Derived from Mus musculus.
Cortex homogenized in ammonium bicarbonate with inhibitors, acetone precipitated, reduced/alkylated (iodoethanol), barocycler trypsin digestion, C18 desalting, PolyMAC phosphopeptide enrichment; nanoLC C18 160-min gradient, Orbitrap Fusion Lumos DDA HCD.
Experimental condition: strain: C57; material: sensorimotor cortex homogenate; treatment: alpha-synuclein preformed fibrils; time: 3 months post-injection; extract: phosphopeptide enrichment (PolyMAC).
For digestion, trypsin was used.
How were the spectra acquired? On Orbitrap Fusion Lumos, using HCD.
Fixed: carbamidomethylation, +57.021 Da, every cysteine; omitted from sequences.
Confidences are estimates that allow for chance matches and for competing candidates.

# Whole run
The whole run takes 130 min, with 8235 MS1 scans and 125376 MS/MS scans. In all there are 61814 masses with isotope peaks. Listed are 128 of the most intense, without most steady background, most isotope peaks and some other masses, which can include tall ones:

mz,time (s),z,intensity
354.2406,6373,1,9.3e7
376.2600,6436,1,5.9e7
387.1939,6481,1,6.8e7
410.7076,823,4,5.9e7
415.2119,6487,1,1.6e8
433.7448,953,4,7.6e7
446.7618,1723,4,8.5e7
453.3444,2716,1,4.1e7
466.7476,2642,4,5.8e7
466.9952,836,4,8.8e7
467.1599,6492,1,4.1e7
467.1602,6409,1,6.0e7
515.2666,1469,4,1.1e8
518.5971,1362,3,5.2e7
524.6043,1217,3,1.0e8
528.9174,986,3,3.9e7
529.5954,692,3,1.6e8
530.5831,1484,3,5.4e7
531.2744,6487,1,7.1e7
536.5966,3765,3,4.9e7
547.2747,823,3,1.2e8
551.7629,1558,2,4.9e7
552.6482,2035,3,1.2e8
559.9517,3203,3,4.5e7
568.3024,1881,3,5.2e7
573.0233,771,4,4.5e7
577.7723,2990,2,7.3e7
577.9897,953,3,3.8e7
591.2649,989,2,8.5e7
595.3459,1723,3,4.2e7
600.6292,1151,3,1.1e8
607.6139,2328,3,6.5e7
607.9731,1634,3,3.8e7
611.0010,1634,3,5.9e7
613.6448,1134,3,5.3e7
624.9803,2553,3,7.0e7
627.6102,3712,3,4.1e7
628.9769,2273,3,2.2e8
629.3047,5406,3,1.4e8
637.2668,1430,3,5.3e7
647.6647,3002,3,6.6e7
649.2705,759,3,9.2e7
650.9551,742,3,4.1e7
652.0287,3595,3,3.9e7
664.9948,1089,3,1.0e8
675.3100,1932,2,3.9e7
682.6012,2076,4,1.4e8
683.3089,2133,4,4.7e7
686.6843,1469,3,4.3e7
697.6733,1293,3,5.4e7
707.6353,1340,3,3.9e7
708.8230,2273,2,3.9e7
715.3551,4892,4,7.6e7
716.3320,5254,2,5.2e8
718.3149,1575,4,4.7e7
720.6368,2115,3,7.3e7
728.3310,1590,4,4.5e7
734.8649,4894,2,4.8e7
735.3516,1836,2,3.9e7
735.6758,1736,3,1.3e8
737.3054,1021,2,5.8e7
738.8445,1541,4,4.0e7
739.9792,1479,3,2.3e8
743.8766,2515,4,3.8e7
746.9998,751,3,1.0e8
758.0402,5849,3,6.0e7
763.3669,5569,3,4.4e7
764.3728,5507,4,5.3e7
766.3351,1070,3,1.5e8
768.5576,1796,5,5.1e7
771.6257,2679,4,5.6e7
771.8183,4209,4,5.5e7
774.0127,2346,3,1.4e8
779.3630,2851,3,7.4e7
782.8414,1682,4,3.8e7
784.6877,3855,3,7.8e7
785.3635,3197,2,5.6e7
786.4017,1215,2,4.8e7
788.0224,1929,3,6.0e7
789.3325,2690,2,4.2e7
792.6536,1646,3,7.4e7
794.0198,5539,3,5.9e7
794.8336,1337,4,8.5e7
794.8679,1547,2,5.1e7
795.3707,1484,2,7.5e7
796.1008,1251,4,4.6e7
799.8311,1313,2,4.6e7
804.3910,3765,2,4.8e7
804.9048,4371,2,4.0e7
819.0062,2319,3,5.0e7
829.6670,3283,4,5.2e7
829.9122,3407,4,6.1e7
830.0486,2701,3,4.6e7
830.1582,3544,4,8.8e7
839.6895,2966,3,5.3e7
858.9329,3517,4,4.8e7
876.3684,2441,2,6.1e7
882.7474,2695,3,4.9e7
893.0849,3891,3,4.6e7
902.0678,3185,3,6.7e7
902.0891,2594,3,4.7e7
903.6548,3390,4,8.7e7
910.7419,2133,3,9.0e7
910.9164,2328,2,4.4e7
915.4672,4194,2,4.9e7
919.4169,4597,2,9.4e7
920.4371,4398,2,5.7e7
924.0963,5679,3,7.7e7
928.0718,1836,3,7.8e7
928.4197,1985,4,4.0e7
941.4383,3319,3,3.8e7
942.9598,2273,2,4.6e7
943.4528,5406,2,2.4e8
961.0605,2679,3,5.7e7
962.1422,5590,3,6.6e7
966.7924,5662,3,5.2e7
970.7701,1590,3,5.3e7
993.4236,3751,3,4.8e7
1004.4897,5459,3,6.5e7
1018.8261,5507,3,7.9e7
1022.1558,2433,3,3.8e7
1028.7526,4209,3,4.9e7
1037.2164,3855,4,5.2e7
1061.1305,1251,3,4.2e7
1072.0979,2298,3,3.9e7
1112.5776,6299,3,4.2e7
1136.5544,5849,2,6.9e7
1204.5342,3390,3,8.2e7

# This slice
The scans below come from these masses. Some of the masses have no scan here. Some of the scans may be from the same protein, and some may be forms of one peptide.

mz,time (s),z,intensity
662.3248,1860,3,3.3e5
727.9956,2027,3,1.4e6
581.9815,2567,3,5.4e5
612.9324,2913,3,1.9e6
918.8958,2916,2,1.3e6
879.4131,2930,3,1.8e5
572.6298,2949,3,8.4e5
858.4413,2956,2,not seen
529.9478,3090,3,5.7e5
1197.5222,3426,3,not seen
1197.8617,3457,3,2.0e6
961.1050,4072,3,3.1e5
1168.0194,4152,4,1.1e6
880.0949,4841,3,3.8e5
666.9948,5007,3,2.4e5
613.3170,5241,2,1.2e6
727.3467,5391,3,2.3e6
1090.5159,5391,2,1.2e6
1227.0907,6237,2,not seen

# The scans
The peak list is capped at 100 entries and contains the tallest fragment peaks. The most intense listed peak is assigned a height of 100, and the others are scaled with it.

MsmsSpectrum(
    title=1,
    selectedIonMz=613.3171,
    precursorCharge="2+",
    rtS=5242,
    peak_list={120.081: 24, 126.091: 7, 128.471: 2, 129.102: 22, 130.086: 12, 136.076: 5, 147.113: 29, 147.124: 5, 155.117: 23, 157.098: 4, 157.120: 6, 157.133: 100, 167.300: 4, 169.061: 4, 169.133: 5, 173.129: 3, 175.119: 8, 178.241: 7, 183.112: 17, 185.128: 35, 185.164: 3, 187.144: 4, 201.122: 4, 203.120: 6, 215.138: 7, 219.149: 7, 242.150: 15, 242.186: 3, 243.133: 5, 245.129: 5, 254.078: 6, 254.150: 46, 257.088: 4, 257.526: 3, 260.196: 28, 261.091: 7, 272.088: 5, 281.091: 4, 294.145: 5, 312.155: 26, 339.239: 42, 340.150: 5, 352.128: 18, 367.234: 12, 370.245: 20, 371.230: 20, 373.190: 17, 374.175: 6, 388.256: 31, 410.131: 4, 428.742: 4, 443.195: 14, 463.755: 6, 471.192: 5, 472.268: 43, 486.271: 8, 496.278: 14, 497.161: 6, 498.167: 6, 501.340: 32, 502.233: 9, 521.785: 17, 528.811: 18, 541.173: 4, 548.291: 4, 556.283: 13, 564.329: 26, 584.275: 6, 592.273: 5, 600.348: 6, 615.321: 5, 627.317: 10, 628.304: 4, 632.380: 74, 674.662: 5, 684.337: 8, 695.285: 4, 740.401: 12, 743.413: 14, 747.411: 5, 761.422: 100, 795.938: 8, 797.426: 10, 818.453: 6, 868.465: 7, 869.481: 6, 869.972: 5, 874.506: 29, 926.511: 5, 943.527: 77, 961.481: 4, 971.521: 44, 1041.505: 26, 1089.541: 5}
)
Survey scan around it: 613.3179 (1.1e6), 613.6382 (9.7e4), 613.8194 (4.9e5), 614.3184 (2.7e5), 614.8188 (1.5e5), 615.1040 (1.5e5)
Best match: ALS[Phospho]LEMIQLK [0.99]
Fragment annotation: [(129.10, "y(1)-H2O"), (130.09, "y(1)-NH3"), (147.11, "y(1)"), (157.13, "a(2)"), (185.13, "b(2)"), (215.14, "int. LE-CO"), (242.15, "int. IQ"), (242.19, "y(2)-H2O"), (243.13, "int. LE"), (245.13, "int. MI"), (254.15, "b(3)-H3PO4"), (260.20, "y(2)"), (261.09, "int. EM"), (281.09, "int. LS[Phospho]"), (352.13, "b(3)"), (367.23, "b(4)-H3PO4"), (370.25, "y(3)-H2O"), (371.23, "y(3)-NH3"), (373.19, "int. MIQ"), (374.18, "int. LEM"), (388.26, "y(3)"), (410.13, "int. S[Phospho]LE"), (472.27, "y(8)-H3PO4++"), (486.27, "int. MIQL"), (496.28, "b(5)-H3PO4"), (501.34, "y(4)"), (502.23, "int. EMIQ"), (528.81, "y(9)-H3PO4++"), (541.17, "int. S[Phospho]LEM"), (564.33, "prec-H3PO4++"), (627.32, "b(6)-H3PO4"), (632.38, "y(5)"), (740.40, "b(7)-H3PO4"), (743.41, "y(6)-H2O"), (761.42, "y(6)"), (868.47, "b(8)-H3PO4"), (874.51, "y(7)"), (943.53, "y(8)-H3PO4"), (1041.51, "y(8)")]

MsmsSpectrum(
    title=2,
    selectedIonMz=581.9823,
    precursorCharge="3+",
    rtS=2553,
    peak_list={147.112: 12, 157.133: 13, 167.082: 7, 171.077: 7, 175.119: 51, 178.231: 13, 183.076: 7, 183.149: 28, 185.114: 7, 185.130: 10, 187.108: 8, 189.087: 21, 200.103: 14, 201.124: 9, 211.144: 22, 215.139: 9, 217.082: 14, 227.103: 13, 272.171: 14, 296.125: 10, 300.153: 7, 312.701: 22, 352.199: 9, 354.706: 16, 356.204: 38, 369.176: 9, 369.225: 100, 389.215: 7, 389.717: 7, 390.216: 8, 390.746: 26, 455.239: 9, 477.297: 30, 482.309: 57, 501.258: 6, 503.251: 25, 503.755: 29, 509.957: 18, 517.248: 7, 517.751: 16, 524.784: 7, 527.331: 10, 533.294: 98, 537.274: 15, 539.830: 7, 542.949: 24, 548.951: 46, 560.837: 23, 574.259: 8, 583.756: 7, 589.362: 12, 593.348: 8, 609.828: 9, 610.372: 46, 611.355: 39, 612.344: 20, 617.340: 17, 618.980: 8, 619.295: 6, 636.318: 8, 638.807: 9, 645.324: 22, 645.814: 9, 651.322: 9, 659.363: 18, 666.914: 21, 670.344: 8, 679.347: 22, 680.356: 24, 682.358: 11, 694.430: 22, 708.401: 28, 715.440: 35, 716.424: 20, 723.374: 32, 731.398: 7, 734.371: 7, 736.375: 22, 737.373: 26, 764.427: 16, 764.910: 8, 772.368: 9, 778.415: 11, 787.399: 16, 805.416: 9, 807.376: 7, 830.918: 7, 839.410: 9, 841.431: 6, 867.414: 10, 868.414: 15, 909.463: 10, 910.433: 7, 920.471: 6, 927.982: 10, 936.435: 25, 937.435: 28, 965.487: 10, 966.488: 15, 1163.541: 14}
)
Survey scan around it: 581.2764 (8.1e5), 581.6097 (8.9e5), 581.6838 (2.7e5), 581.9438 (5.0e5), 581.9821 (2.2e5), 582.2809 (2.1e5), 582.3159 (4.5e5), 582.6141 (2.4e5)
Best match: SEPLVSGIRT[Phospho]PPVRR [0.90] / SEPLVS[Phospho]GIRTPPVRR [0.10]
Fragment annotation for the first candidate: [(175.12, "y(1)"), (189.09, "a(2)"), (217.08, "b(2)"), (296.13, "b(3)-H2O"), (312.70, "y(5)++"), (509.96, "y(13)+++"), (560.84, "y(10)-H3PO4++"), (609.83, "y(10)++"), (610.37, "y(11)-H3PO4++"), (659.36, "y(11)++"), (666.91, "y(12)-H3PO4++"), (670.34, "b(7)"), (715.44, "y(13)-H3PO4++"), (764.43, "y(13)++"), (787.40, "y(6)-H2O"), (805.42, "y(6)")]

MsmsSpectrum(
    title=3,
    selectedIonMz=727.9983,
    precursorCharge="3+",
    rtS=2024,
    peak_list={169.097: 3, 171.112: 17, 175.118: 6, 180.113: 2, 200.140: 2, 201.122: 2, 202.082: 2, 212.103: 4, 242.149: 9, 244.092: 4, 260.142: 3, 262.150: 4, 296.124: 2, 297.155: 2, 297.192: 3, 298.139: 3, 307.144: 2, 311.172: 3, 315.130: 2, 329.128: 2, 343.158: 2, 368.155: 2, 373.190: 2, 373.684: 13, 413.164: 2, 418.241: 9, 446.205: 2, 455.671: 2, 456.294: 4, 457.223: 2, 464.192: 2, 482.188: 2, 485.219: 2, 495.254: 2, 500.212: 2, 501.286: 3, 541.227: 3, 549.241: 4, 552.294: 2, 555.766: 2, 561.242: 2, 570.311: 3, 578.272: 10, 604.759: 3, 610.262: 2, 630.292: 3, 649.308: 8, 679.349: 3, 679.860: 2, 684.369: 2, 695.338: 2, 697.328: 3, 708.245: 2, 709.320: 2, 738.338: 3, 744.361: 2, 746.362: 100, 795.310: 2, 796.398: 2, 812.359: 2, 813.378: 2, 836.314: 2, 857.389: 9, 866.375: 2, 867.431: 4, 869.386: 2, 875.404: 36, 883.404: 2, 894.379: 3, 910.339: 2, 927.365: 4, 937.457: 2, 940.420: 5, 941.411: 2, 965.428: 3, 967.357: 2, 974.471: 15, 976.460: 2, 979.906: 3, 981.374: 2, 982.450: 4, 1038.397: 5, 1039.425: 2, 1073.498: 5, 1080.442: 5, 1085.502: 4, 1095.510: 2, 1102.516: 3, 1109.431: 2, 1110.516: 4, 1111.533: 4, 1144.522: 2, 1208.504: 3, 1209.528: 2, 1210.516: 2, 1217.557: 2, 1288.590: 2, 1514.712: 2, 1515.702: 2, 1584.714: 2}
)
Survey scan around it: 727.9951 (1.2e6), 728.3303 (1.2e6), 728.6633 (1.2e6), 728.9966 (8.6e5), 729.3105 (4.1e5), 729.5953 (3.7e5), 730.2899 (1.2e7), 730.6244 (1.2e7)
Best match: VAAMKS[Phospho]PEADQVEPACGVSR [0.99]
Fragment annotation: [(169.10, "int. PA"), (171.11, "b(2)"), (175.12, "y(1)"), (242.15, "b(3)"), (244.09, "int. DQ"), (260.14, "int. MK"), (262.15, "y(2)"), (298.14, "int. PEA"), (315.13, "int. ADQ"), (329.13, "int. PAC"), (343.16, "int. DQV"), (373.19, "b(4)"), (373.68, "y(7)++"), (413.16, "int. PEAD"), (418.24, "y(4)"), (485.22, "int. PACGV"), (501.29, "b(5)"), (541.23, "int. PEADQ"), (555.77, "b(11)-H3PO4++"), (561.24, "y(5)-NH3"), (570.31, "b(6)-H3PO4"), (578.27, "y(5)"), (604.76, "b(11)++"), (649.31, "y(6)"), (695.34, "prec-H3PO4+++"), (709.32, "y(13)++"), (746.36, "y(7)"), (796.40, "b(8)-H3PO4"), (857.39, "y(8)-H2O"), (867.43, "b(9)-H3PO4"), (875.40, "y(8)"), (894.38, "b(8)"), (974.47, "y(9)"), (1080.44, "b(10)"), (1085.50, "y(10)-NH3"), (1110.52, "b(11)-H3PO4"), (1208.50, "b(11)"), (1217.56, "y(11)"), (1288.59, "y(12)")]

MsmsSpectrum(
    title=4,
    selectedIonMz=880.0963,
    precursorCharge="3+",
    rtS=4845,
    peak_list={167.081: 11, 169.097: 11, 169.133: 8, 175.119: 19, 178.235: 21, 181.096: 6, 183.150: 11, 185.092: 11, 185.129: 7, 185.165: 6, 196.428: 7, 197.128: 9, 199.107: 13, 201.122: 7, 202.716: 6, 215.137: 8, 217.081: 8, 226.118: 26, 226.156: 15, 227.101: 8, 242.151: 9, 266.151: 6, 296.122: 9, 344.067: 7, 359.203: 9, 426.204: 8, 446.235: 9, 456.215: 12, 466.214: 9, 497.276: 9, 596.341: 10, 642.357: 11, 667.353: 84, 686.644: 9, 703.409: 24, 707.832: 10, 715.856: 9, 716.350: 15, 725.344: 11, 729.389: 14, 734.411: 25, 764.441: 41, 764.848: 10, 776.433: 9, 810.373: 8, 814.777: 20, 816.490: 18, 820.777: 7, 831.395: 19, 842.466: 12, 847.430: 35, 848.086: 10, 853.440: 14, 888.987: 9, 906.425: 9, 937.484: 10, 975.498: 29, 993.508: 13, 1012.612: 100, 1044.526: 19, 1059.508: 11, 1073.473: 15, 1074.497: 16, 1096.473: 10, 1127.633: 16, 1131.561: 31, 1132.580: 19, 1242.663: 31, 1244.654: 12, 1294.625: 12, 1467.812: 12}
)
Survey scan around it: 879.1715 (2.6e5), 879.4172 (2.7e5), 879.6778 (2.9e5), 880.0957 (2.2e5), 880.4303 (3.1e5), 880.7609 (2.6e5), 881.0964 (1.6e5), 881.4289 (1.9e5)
Best match: APTTRGT[Phospho]PQT[Phospho]PKDDPVLTLLSNR [0.70] / APT[Phospho]TRGTPQT[Phospho]PKDDPVLTLLSNR [0.10] / APTT[Phospho]RGTPQT[Phospho]PKDDPVLTLLSNR [0.10]
Fragment annotation for the first candidate: [(169.10, "b(2)"), (175.12, "y(1)"), (242.15, "a(3)"), (359.20, "int. TTR"), (667.35, "b(7)-H3PO4"), (703.41, "y(6)"), (734.41, "y(13)++"), (764.85, "b(14)-H3PO4++"), (816.49, "y(7)"), (847.43, "prec-H3PO4+++"), (937.48, "y(16)++"), (1012.61, "y(9)"), (1073.47, "b(10)-H3PO4"), (1127.63, "y(10)"), (1242.66, "y(11)"), (1467.81, "y(13)")]

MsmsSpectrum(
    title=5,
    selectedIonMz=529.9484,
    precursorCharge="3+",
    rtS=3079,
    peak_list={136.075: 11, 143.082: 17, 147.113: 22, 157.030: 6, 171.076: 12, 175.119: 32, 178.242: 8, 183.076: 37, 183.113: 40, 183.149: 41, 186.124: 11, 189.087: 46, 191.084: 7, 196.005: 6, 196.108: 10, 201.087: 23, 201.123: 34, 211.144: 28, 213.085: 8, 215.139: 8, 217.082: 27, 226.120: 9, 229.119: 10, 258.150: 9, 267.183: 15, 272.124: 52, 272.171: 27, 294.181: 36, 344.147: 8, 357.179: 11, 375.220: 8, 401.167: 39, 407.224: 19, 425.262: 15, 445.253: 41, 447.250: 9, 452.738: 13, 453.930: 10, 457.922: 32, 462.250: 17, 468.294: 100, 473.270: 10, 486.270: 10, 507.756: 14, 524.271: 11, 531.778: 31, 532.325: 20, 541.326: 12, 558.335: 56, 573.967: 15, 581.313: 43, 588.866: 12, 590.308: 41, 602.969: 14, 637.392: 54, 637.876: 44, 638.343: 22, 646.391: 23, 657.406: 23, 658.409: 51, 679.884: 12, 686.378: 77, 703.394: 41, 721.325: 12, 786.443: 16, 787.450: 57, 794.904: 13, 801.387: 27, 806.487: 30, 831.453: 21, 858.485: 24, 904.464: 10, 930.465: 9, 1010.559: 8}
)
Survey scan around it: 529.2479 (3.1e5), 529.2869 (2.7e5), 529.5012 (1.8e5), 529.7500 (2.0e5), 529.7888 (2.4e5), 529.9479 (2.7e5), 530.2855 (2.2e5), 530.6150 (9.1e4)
Against scan 2, the neutral mass is about 156.10 Da lighter. Recurring here: scan 2's b(2) and y(1). Moved by the same mass, divided by the ion's charge: that scan's y(10)++ to 531.78 (y(9)++ here), y(11)++ to 581.31 (y(10)++ here), y(13)++ to 686.38 (y(12)++ here), y(13)+++ to 457.92 (y(12)+++ here).
Best match: SEPLVSGIRT[Phospho]PPVR [0.50] / SEPLVS[Phospho]GIRTPPVR [0.45]
Fragment annotation for the first candidate: [(175.12, "y(1)"), (186.12, "y(3)++"), (189.09, "a(2)"), (217.08, "b(2)"), (294.18, "int. PPV"), (457.92, "y(12)+++"), (468.29, "y(4)"), (524.27, "prec-NH3+++"), (531.78, "y(9)++"), (532.33, "y(10)-H3PO4++"), (581.31, "y(10)++"), (588.87, "y(11)-H3PO4++"), (637.39, "y(12)-H3PO4++"), (686.38, "y(12)++")]

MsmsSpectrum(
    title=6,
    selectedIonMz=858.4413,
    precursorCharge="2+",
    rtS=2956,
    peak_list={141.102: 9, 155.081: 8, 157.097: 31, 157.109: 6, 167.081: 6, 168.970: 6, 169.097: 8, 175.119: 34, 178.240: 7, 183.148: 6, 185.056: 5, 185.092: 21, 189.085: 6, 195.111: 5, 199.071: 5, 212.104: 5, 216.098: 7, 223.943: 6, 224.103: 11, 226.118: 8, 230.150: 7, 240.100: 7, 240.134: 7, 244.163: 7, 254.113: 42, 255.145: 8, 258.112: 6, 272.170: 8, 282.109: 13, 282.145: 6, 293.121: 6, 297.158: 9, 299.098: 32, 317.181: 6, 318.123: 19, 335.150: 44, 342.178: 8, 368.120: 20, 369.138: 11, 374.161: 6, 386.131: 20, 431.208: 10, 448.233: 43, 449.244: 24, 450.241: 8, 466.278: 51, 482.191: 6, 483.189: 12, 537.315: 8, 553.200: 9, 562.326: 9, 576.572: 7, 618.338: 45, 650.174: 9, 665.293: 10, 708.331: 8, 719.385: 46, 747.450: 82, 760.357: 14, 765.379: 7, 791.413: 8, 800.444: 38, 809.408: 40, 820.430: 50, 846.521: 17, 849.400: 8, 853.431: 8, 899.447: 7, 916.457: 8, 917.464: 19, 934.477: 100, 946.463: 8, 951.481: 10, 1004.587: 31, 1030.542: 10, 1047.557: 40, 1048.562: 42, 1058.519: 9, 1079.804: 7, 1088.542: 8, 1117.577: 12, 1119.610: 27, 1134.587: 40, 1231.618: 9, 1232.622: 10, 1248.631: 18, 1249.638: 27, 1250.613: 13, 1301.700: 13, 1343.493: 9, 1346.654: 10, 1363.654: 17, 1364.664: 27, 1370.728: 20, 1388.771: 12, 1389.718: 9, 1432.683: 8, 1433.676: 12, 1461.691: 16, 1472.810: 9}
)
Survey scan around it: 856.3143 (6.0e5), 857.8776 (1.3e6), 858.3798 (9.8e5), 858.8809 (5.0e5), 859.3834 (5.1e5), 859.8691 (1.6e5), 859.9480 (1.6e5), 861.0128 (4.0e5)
Best match: KTSS[Phospho]LDSAVPIAPPPR [0.90] / KTS[Phospho]SLDSAVPIAPPPR [0.05]
Fragment annotation for the first candidate: [(157.11, "y(1)-H2O"), (175.12, "y(1)"), (230.15, "b(2)"), (255.15, "y(2)-NH3"), (272.17, "y(2)"), (317.18, "b(3)"), (368.12, "int. SS[Phospho]L"), (449.24, "y(4)-NH3"), (466.28, "y(4)"), (537.32, "y(5)"), (747.45, "y(7)"), (846.52, "y(8)"), (1004.59, "y(10)"), (1119.61, "y(11)"), (1250.61, "b(12)")]

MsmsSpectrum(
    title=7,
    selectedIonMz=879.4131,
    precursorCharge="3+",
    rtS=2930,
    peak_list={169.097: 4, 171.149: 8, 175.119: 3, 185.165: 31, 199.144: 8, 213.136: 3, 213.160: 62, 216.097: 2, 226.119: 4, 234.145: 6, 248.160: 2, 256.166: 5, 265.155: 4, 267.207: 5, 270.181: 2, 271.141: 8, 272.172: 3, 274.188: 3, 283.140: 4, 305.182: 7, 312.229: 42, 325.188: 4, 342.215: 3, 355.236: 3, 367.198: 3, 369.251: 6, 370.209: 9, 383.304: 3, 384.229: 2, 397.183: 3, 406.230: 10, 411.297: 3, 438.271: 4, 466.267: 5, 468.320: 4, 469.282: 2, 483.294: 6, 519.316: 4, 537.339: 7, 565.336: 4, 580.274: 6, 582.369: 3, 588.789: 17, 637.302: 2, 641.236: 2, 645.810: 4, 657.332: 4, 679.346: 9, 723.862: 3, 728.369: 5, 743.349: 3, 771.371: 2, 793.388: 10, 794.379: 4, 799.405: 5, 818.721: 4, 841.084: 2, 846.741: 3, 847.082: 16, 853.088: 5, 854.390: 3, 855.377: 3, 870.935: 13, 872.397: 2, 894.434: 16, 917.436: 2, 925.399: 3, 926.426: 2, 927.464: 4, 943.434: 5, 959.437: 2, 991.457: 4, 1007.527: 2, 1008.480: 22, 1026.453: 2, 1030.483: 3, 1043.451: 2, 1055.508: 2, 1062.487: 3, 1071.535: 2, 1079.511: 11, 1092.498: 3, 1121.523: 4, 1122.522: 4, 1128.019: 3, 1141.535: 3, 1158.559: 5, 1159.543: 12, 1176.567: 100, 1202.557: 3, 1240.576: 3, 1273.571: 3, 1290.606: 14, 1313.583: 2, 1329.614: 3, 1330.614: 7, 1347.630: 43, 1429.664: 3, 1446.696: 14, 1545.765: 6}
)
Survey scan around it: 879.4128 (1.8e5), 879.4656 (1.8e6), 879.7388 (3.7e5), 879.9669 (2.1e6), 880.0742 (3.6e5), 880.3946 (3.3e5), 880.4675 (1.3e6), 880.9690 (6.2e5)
Best match: unassigned
Some peaks fit a peptide that may have been co-isolated: VIVVGNPANTNCLTASK (2+, m/z 879.47): b(2) 213.16, y(2) 234.15, y(3) 305.18, b(3) 312.23, y(4) 406.23, b(4) 411.30, b(5) 468.32, y(5) 519.32, y(6) 679.35, y(7) 793.39, y(8) 894.43, y(9) 1008.48, y(10) 1079.51, y(11) 1176.57, y(12) 1290.61, y(13) 1347.63, y(14) 1446.70, y(15) 1545.77

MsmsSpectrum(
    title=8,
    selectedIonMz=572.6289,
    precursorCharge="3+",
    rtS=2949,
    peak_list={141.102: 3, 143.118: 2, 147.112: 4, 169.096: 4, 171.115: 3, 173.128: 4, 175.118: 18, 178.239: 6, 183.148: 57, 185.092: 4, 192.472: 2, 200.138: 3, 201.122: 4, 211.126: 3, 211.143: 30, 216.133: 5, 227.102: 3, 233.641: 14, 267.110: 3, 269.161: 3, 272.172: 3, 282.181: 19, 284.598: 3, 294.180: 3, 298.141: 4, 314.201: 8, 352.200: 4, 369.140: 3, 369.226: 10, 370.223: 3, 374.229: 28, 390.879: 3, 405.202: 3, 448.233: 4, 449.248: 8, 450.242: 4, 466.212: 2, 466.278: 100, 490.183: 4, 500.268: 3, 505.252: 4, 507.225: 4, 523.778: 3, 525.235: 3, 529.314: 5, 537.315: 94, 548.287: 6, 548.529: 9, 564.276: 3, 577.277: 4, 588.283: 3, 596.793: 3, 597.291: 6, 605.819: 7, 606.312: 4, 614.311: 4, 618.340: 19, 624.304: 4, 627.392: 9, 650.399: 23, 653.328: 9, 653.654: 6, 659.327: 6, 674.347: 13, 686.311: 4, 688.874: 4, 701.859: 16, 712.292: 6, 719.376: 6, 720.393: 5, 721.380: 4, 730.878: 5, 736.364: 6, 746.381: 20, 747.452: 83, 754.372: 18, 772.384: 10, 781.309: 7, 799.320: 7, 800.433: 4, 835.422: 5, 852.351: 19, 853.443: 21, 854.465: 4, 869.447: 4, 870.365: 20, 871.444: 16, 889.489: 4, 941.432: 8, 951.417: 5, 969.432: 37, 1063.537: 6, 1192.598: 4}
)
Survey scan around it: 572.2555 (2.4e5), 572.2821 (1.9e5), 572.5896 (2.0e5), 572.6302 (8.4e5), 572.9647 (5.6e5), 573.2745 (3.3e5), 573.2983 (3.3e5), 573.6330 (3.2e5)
Best match: KTSS[Phospho]LDSAVPIAPPPR [0.45] / KT[Phospho]SSLDSAVPIAPPPR [0.30] / KTS[Phospho]SLDSAVPIAPPPR [0.25]
Fragment annotation for the first candidate: [(141.10, "int. AP-CO"), (143.12, "int. AV-CO"), (169.10, "int. AP"), (171.12, "int. AV"), (175.12, "y(1)"), (183.15, "int. PI-CO"), (211.14, "int. PI"), (233.64, "y(4)++"), (269.16, "y(5)++"), (272.17, "y(2)"), (282.18, "int. PIA"), (352.20, "y(3)-NH3"), (369.23, "y(3)"), (374.23, "y(7)++"), (449.25, "y(4)-NH3"), (466.28, "y(4)"), (525.24, "b(10)-NH3++"), (537.32, "y(5)"), (614.31, "b(6)-H3PO4"), (650.40, "y(6)"), (712.29, "b(6)"), (747.45, "y(7)"), (772.38, "b(8)-H3PO4"), (781.31, "b(7)-H2O"), (799.32, "b(7)"), (852.35, "b(8)-H2O"), (870.37, "b(8)"), (871.44, "b(9)-H3PO4"), (941.43, "a(9)"), (951.42, "b(9)-H2O"), (969.43, "b(9)")]

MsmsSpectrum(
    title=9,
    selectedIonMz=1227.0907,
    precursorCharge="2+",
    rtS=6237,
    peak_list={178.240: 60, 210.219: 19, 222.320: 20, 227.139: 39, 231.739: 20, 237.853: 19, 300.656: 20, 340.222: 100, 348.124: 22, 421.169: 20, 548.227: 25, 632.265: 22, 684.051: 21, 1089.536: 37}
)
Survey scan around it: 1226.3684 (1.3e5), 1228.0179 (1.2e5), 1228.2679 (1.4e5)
Best match: [Acetyl]-ALIMEPVSKWS[Phospho]PSQVVDWMK [0.55] / [Acetyl]-ALIMEPVS[Phospho]KWSPSQVVDWMK [0.05] / another sequence or form [0.40]
Fragment annotation for the first candidate: [(227.14, "b(2)"), (340.22, "b(3)"), (1089.54, "y(9)")]

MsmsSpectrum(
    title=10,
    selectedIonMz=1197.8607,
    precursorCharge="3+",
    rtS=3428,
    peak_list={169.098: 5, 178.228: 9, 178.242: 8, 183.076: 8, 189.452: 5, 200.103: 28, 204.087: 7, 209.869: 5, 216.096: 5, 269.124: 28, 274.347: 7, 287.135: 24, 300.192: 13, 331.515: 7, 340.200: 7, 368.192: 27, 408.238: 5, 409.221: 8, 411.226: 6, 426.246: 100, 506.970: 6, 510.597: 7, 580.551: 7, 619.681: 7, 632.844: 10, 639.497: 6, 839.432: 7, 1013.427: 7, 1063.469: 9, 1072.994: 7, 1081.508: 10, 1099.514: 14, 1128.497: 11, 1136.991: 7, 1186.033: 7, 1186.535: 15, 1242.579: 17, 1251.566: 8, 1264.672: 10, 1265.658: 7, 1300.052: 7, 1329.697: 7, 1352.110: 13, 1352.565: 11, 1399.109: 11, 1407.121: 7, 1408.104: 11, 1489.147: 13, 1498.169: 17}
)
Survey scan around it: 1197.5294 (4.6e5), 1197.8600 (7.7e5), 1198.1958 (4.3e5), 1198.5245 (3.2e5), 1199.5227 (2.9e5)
Best match: AQSVLYQSDLDESESCTAEDGATSRPLSS[Phospho]PPGR isolated at M+1 [0.65] / AQSVLYQSDLDESESCTAEDGATSRPLS[Phospho]SPPGR isolated at M+1 [0.10] / AQSVLYQSDLDESESCTAEDGATS[Phospho]RPLSSPPGR isolated at M+1 [0.05] / another sequence or form [0.20]
Fragment annotation for the first candidate: [(183.08, "b(2)-NH3"), (200.10, "b(2)"), (216.10, "int. QS"), (269.12, "b(3)-H2O"), (287.14, "b(3)"), (300.19, "int. SVL"), (368.19, "b(4)-H2O"), (408.24, "y(4)-H2O"), (409.22, "y(4)-NH3"), (426.25, "y(4)"), (632.84, "y(13)-H3PO4++"), (1264.67, "y(13)-H3PO4"), (1300.05, "y(24)++")]

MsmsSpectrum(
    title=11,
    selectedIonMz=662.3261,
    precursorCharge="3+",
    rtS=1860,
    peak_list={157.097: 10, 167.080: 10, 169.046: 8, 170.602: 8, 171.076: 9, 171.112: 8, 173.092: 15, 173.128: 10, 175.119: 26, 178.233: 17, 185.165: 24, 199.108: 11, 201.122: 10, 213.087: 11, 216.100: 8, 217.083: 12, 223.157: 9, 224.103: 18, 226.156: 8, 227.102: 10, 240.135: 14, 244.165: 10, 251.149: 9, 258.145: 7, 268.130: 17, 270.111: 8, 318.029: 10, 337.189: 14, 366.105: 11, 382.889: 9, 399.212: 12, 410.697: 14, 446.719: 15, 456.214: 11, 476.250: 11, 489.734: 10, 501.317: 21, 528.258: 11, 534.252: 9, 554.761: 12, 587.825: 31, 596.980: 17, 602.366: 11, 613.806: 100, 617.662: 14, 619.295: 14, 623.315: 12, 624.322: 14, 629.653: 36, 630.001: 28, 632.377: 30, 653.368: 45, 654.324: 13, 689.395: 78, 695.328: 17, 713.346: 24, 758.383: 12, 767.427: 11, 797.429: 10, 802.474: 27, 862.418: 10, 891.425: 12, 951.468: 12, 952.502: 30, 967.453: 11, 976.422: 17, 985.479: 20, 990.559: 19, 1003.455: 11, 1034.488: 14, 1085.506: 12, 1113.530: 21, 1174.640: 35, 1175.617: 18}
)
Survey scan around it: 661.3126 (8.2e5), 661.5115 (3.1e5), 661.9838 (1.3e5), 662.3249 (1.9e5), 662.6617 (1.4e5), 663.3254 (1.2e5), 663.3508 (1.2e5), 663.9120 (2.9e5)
Best match: S[Phospho]PTSSVATPSSTISTPTKR [0.95]
Fragment annotation: [(167.08, "b(2)-H3PO4"), (175.12, "y(1)"), (240.14, "int. SVA-H2O"), (258.15, "int. SVA"), (268.13, "b(3)-H3PO4"), (366.11, "b(3)"), (501.32, "y(4)"), (587.83, "y(11)++"), (602.37, "y(5)"), (689.40, "y(6)"), (713.35, "b(8)-H3PO4"), (802.47, "y(7)"), (990.56, "y(9)"), (1085.51, "b(12)-H3PO4"), (1174.64, "y(11)")]

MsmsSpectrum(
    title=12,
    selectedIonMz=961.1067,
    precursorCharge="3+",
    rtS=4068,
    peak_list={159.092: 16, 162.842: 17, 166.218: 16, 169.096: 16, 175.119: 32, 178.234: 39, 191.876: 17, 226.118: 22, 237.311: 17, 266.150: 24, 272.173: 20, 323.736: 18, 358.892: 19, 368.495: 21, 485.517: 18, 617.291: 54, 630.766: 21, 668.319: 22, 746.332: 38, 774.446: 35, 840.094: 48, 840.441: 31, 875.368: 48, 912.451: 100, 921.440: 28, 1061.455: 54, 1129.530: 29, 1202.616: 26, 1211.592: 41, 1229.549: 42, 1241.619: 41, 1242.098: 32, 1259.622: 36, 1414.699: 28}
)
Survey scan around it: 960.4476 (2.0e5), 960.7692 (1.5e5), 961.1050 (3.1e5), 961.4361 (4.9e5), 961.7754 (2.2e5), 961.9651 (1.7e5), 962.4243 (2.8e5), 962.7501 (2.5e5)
Best match: [Acetyl]-MEPQHVRPVLGAQS[Phospho]PAWEEPESER [0.90]
Fragment annotation: [(159.09, "immonium W"), (175.12, "y(1)"), (617.29, "y(5)"), (746.33, "y(6)"), (875.37, "y(7)"), (1061.46, "y(8)"), (1229.55, "y(10)")]

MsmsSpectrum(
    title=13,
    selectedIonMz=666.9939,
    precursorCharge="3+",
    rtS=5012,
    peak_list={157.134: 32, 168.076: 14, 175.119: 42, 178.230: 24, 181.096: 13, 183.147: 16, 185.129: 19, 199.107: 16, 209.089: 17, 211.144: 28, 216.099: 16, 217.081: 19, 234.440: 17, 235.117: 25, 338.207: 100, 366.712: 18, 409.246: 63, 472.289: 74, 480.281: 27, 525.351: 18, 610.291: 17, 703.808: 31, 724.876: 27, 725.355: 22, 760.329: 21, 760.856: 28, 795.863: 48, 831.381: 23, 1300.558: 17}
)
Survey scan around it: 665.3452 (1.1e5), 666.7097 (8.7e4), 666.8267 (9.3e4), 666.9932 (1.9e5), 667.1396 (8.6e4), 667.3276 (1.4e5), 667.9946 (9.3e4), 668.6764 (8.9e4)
Best match: [Gln->pyro-Glu]-QLLAALAQSNHDTT[Phospho]PTVR [0.55] / [Gln->pyro-Glu]-QLLAALAQSNHDT[Phospho]TPTVR [0.20] / [Gln->pyro-Glu]-QLLAALAQS[Phospho]NHDTTPTVR [0.15]
Fragment annotation for the first candidate: [(157.13, "int. LA-CO"), (175.12, "y(1)"), (181.10, "int. PT-H2O"), (185.13, "int. LA"), (199.11, "int. PT"), (216.10, "int. QS"), (217.08, "int. DT"), (338.21, "b(3)"), (409.25, "b(4)"), (472.29, "y(4)"), (480.28, "b(5)"), (703.81, "y(12)++"), (795.86, "y(14)++"), (831.38, "y(15)++")]

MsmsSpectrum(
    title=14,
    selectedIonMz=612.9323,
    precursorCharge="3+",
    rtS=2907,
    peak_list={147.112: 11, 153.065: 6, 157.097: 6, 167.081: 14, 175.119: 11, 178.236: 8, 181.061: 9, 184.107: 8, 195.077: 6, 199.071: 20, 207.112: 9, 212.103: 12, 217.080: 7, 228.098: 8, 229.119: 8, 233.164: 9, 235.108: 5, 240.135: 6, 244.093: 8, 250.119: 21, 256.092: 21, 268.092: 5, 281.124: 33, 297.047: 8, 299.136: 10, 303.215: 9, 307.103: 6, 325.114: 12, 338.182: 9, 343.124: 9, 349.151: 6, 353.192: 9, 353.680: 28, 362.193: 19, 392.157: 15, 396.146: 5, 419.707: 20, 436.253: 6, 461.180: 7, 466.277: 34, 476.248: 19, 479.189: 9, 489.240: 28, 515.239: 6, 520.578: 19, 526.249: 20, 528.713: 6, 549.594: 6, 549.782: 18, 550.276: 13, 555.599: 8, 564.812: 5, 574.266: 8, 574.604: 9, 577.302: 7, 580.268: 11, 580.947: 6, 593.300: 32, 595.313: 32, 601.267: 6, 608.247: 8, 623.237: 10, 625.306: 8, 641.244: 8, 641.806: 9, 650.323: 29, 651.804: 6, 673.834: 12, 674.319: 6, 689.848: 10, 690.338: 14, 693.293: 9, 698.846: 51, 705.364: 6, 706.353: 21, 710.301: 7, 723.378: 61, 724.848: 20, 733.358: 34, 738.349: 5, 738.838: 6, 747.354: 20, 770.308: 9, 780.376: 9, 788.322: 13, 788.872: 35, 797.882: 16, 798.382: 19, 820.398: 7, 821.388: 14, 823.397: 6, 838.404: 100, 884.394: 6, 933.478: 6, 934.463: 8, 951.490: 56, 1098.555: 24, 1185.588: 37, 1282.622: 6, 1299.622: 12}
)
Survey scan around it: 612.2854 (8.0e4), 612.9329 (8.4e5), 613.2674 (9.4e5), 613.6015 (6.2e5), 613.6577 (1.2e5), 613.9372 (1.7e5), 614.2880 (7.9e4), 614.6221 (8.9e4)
Best match: GSES[Phospho]PNSFLDQEYRK [0.98]
Fragment annotation: [(147.11, "y(1)"), (184.11, "int. PN-CO"), (199.07, "int. SE-H2O"), (207.11, "int. SF-CO"), (212.10, "int. PN"), (217.08, "int. SE"), (229.12, "int. LD"), (235.11, "int. SF"), (244.09, "int. DQ"), (256.09, "b(3)-H2O"), (281.12, "int. PNS-H2O"), (297.05, "int. ES[Phospho]"), (299.14, "int. PNS"), (303.22, "y(2)"), (343.12, "b(4)-H3PO4"), (349.15, "int. NSF"), (353.19, "y(5)-H2O++"), (353.68, "y(5)-NH3++"), (362.19, "y(5)++"), (419.71, "y(6)++"), (466.28, "y(3)"), (476.25, "y(7)++"), (549.78, "y(8)++"), (577.30, "y(4)-H2O"), (580.27, "prec-H3PO4+++"), (593.30, "y(9)++"), (595.31, "y(4)"), (641.81, "y(10)-NH3++"), (650.32, "y(10)++"), (674.32, "int. PNSFLD"), (689.85, "y(11)-H2O++"), (690.34, "y(11)-NH3++"), (698.85, "y(11)++"), (705.36, "y(5)-H2O"), (706.35, "y(5)-NH3"), (723.38, "y(5)"), (733.36, "y(12)-H3PO4++"), (788.32, "b(8)-H3PO4"), (797.88, "y(13)-H3PO4++"), (798.38, "y(13)-H3PO4++ 13C"), (820.40, "y(6)-H2O"), (821.39, "y(6)-NH3"), (838.40, "y(6)"), (933.48, "y(7)-H2O"), (934.46, "y(7)-NH3"), (951.49, "y(7)"), (1098.56, "y(8)"), (1185.59, "y(9)"), (1299.62, "y(10)")]

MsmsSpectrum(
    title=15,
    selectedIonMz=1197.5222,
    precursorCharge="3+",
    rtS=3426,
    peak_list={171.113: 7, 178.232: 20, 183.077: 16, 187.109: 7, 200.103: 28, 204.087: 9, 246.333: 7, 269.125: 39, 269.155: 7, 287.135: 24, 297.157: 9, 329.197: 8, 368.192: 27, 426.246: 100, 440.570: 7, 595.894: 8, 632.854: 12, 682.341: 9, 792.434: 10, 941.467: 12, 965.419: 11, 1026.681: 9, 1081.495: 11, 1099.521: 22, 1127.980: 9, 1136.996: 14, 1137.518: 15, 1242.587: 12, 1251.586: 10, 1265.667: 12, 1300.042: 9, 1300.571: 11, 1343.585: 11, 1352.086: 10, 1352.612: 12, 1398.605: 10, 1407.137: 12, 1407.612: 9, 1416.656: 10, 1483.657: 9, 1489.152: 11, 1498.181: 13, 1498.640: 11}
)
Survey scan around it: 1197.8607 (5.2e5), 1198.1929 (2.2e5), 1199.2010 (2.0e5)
Best match: AQSVLYQSDLDESESCTAEDGATSRPLSS[Phospho]PPGR [0.70] / AQSVLYQSDLDESESCTAEDGATSRPLS[Phospho]SPPGR [0.15] / another sequence or form [0.15]
Fragment annotation for the first candidate: [(183.08, "b(2)-NH3"), (187.11, "int. SV"), (200.10, "b(2)"), (269.13, "b(3)-H2O"), (287.14, "b(3)"), (329.20, "y(3)"), (368.19, "b(4)-H2O"), (426.25, "y(4)"), (792.43, "y(8)-H3PO4"), (1137.00, "y(22)-H3PO4++"), (1300.04, "y(24)++"), (1352.09, "y(26)-H3PO4++")]

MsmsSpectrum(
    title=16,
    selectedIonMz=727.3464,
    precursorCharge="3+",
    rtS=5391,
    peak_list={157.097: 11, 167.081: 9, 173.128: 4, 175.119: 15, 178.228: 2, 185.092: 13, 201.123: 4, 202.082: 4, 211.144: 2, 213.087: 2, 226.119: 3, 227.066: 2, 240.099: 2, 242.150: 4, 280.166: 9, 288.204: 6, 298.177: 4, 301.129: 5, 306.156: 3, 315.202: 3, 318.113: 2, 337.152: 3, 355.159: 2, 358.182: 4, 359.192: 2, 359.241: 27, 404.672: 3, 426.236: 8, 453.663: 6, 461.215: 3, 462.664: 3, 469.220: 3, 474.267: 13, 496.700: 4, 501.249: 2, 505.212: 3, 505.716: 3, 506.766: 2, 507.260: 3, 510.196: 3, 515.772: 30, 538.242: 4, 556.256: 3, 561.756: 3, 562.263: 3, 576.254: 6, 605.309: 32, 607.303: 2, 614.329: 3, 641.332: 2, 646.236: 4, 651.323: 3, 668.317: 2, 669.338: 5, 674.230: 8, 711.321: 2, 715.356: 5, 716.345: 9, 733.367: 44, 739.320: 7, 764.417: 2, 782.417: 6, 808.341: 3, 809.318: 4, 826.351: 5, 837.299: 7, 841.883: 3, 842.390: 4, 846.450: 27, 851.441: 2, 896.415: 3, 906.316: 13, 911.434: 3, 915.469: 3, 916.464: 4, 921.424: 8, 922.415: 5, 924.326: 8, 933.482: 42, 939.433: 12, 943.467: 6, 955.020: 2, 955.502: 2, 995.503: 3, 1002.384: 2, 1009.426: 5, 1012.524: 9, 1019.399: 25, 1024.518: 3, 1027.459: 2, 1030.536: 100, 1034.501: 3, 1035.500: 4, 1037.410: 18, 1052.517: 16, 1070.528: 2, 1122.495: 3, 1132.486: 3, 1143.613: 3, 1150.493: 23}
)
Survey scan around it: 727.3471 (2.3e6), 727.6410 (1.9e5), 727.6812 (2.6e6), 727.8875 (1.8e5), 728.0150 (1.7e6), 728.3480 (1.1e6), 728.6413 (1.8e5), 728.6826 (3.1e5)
Best match: SNS[Phospho]PAHYSLLPSLQMDALR [0.98]
Fragment annotation: [(157.10, "int. PS-CO"), (167.08, "int. PS-H2O"), (173.13, "int. SL-CO"), (175.12, "y(1)"), (185.09, "int. PS"), (201.12, "int. SL"), (202.08, "b(2)"), (211.14, "int. LP"), (242.15, "int. LQ"), (280.17, "int. LPS-H2O"), (288.20, "y(2)"), (298.18, "int. LPS"), (301.13, "int. HY"), (306.16, "int. PAH"), (318.11, "int. MDA"), (358.18, "y(6)-H2O++"), (359.24, "y(3)"), (426.24, "int. PSLQ"), (453.66, "b(8)-H2O++"), (462.66, "b(8)++"), (469.22, "int. PAHY"), (474.27, "y(4)"), (501.25, "int. HYSL"), (506.77, "y(9)-H2O++"), (507.26, "y(9)-NH3++"), (515.77, "y(9)++"), (576.25, "b(6)-H3PO4"), (605.31, "y(5)"), (646.24, "a(6)"), (669.34, "int. PAHYSL"), (674.23, "b(6)"), (715.36, "y(6)-H2O"), (716.35, "y(6)-NH3"), (733.37, "y(6)"), (739.32, "b(7)-H3PO4"), (826.35, "b(8)-H3PO4"), (837.30, "b(7)"), (846.45, "y(7)"), (906.32, "b(8)-H2O"), (915.47, "y(8)-H2O"), (916.46, "y(8)-NH3"), (924.33, "b(8)"), (933.48, "y(8)"), (939.43, "b(9)-H3PO4"), (1012.52, "y(9)-H2O"), (1019.40, "b(9)-H2O"), (1030.54, "y(9)"), (1037.41, "b(9)"), (1052.52, "b(10)-H3PO4"), (1122.50, "a(10)"), (1132.49, "b(10)-H2O"), (1143.61, "y(10)"), (1150.49, "b(10)")]

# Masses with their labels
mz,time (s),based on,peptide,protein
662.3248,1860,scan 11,S[Phospho]PTSSVATPSSTISTPTKR,Cnksr2
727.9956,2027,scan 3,VAAMKS[Phospho]PEADQVEPACGVSR,Fam110b
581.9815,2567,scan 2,SEPLVSGIRT[Phospho]PPVRR (site uncertain),Phactr3
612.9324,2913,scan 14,GSES[Phospho]PNSFLDQEYRK,Cnksr2
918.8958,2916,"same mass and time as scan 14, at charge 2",GSES[Phospho]PNSFLDQEYRK,Cnksr2
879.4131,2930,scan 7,no label,-
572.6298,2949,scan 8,KTSS[Phospho]LDSAVPIAPPPR (site uncertain),Sh3rf1
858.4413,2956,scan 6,KTSS[Phospho]LDSAVPIAPPPR (site uncertain),Sh3rf1
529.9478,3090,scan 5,SEPLVSGIRT[Phospho]PPVR (site uncertain),Phactr3
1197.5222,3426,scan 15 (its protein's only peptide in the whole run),AQSVLYQSDLDESESCTAEDGATSRPLSS[Phospho]PPGR (site uncertain),Adgrl1 (rests on one peptide)
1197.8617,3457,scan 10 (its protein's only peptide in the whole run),AQSVLYQSDLDESESCTAEDGATSRPLSS[Phospho]PPGR isolated at M+1 (site uncertain),Adgrl1 (rests on one peptide)
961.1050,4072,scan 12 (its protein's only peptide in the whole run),[Acetyl]-MEPQHVRPVLGAQS[Phospho]PAWEEPESER,Dgkh (rests on one peptide)
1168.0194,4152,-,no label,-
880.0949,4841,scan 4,APTTRGT[Phospho]PQT[Phospho]PKDDPVLTLLSNR (site uncertain),Cnnm1
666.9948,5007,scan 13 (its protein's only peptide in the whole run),[Gln->pyro-Glu]-QLLAALAQSNHDTT[Phospho]PTVR (site uncertain),Panx2 (rests on one peptide)
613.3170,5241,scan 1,ALS[Phospho]LEMIQLK,Prkg2
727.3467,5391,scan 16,SNS[Phospho]PAHYSLLPSLQMDALR,Cnksr2
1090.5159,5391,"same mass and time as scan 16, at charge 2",SNS[Phospho]PAHYSLLPSLQMDALR,Cnksr2
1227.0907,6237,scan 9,[Acetyl]-ALIMEPVSKWS[Phospho]PSQVVDWMK (uncertain),"Cnksr2, if the peptide is right"

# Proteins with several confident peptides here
- Scans 2 and 5: 2 peptides of Phosphatase and actin regulator 3 (Phactr3, Q8BYK5). These scans cover residues 49-63 of its 558 residues.
- Scans 11, 14 and 16: 3 peptides of Connector enhancer of kinase suppressor of ras 2 (Cnksr2, Q80YA9). These scans cover residues 325-343, 387-401 and 503-521 of its 1032 residues. Scan 9 may belong here too.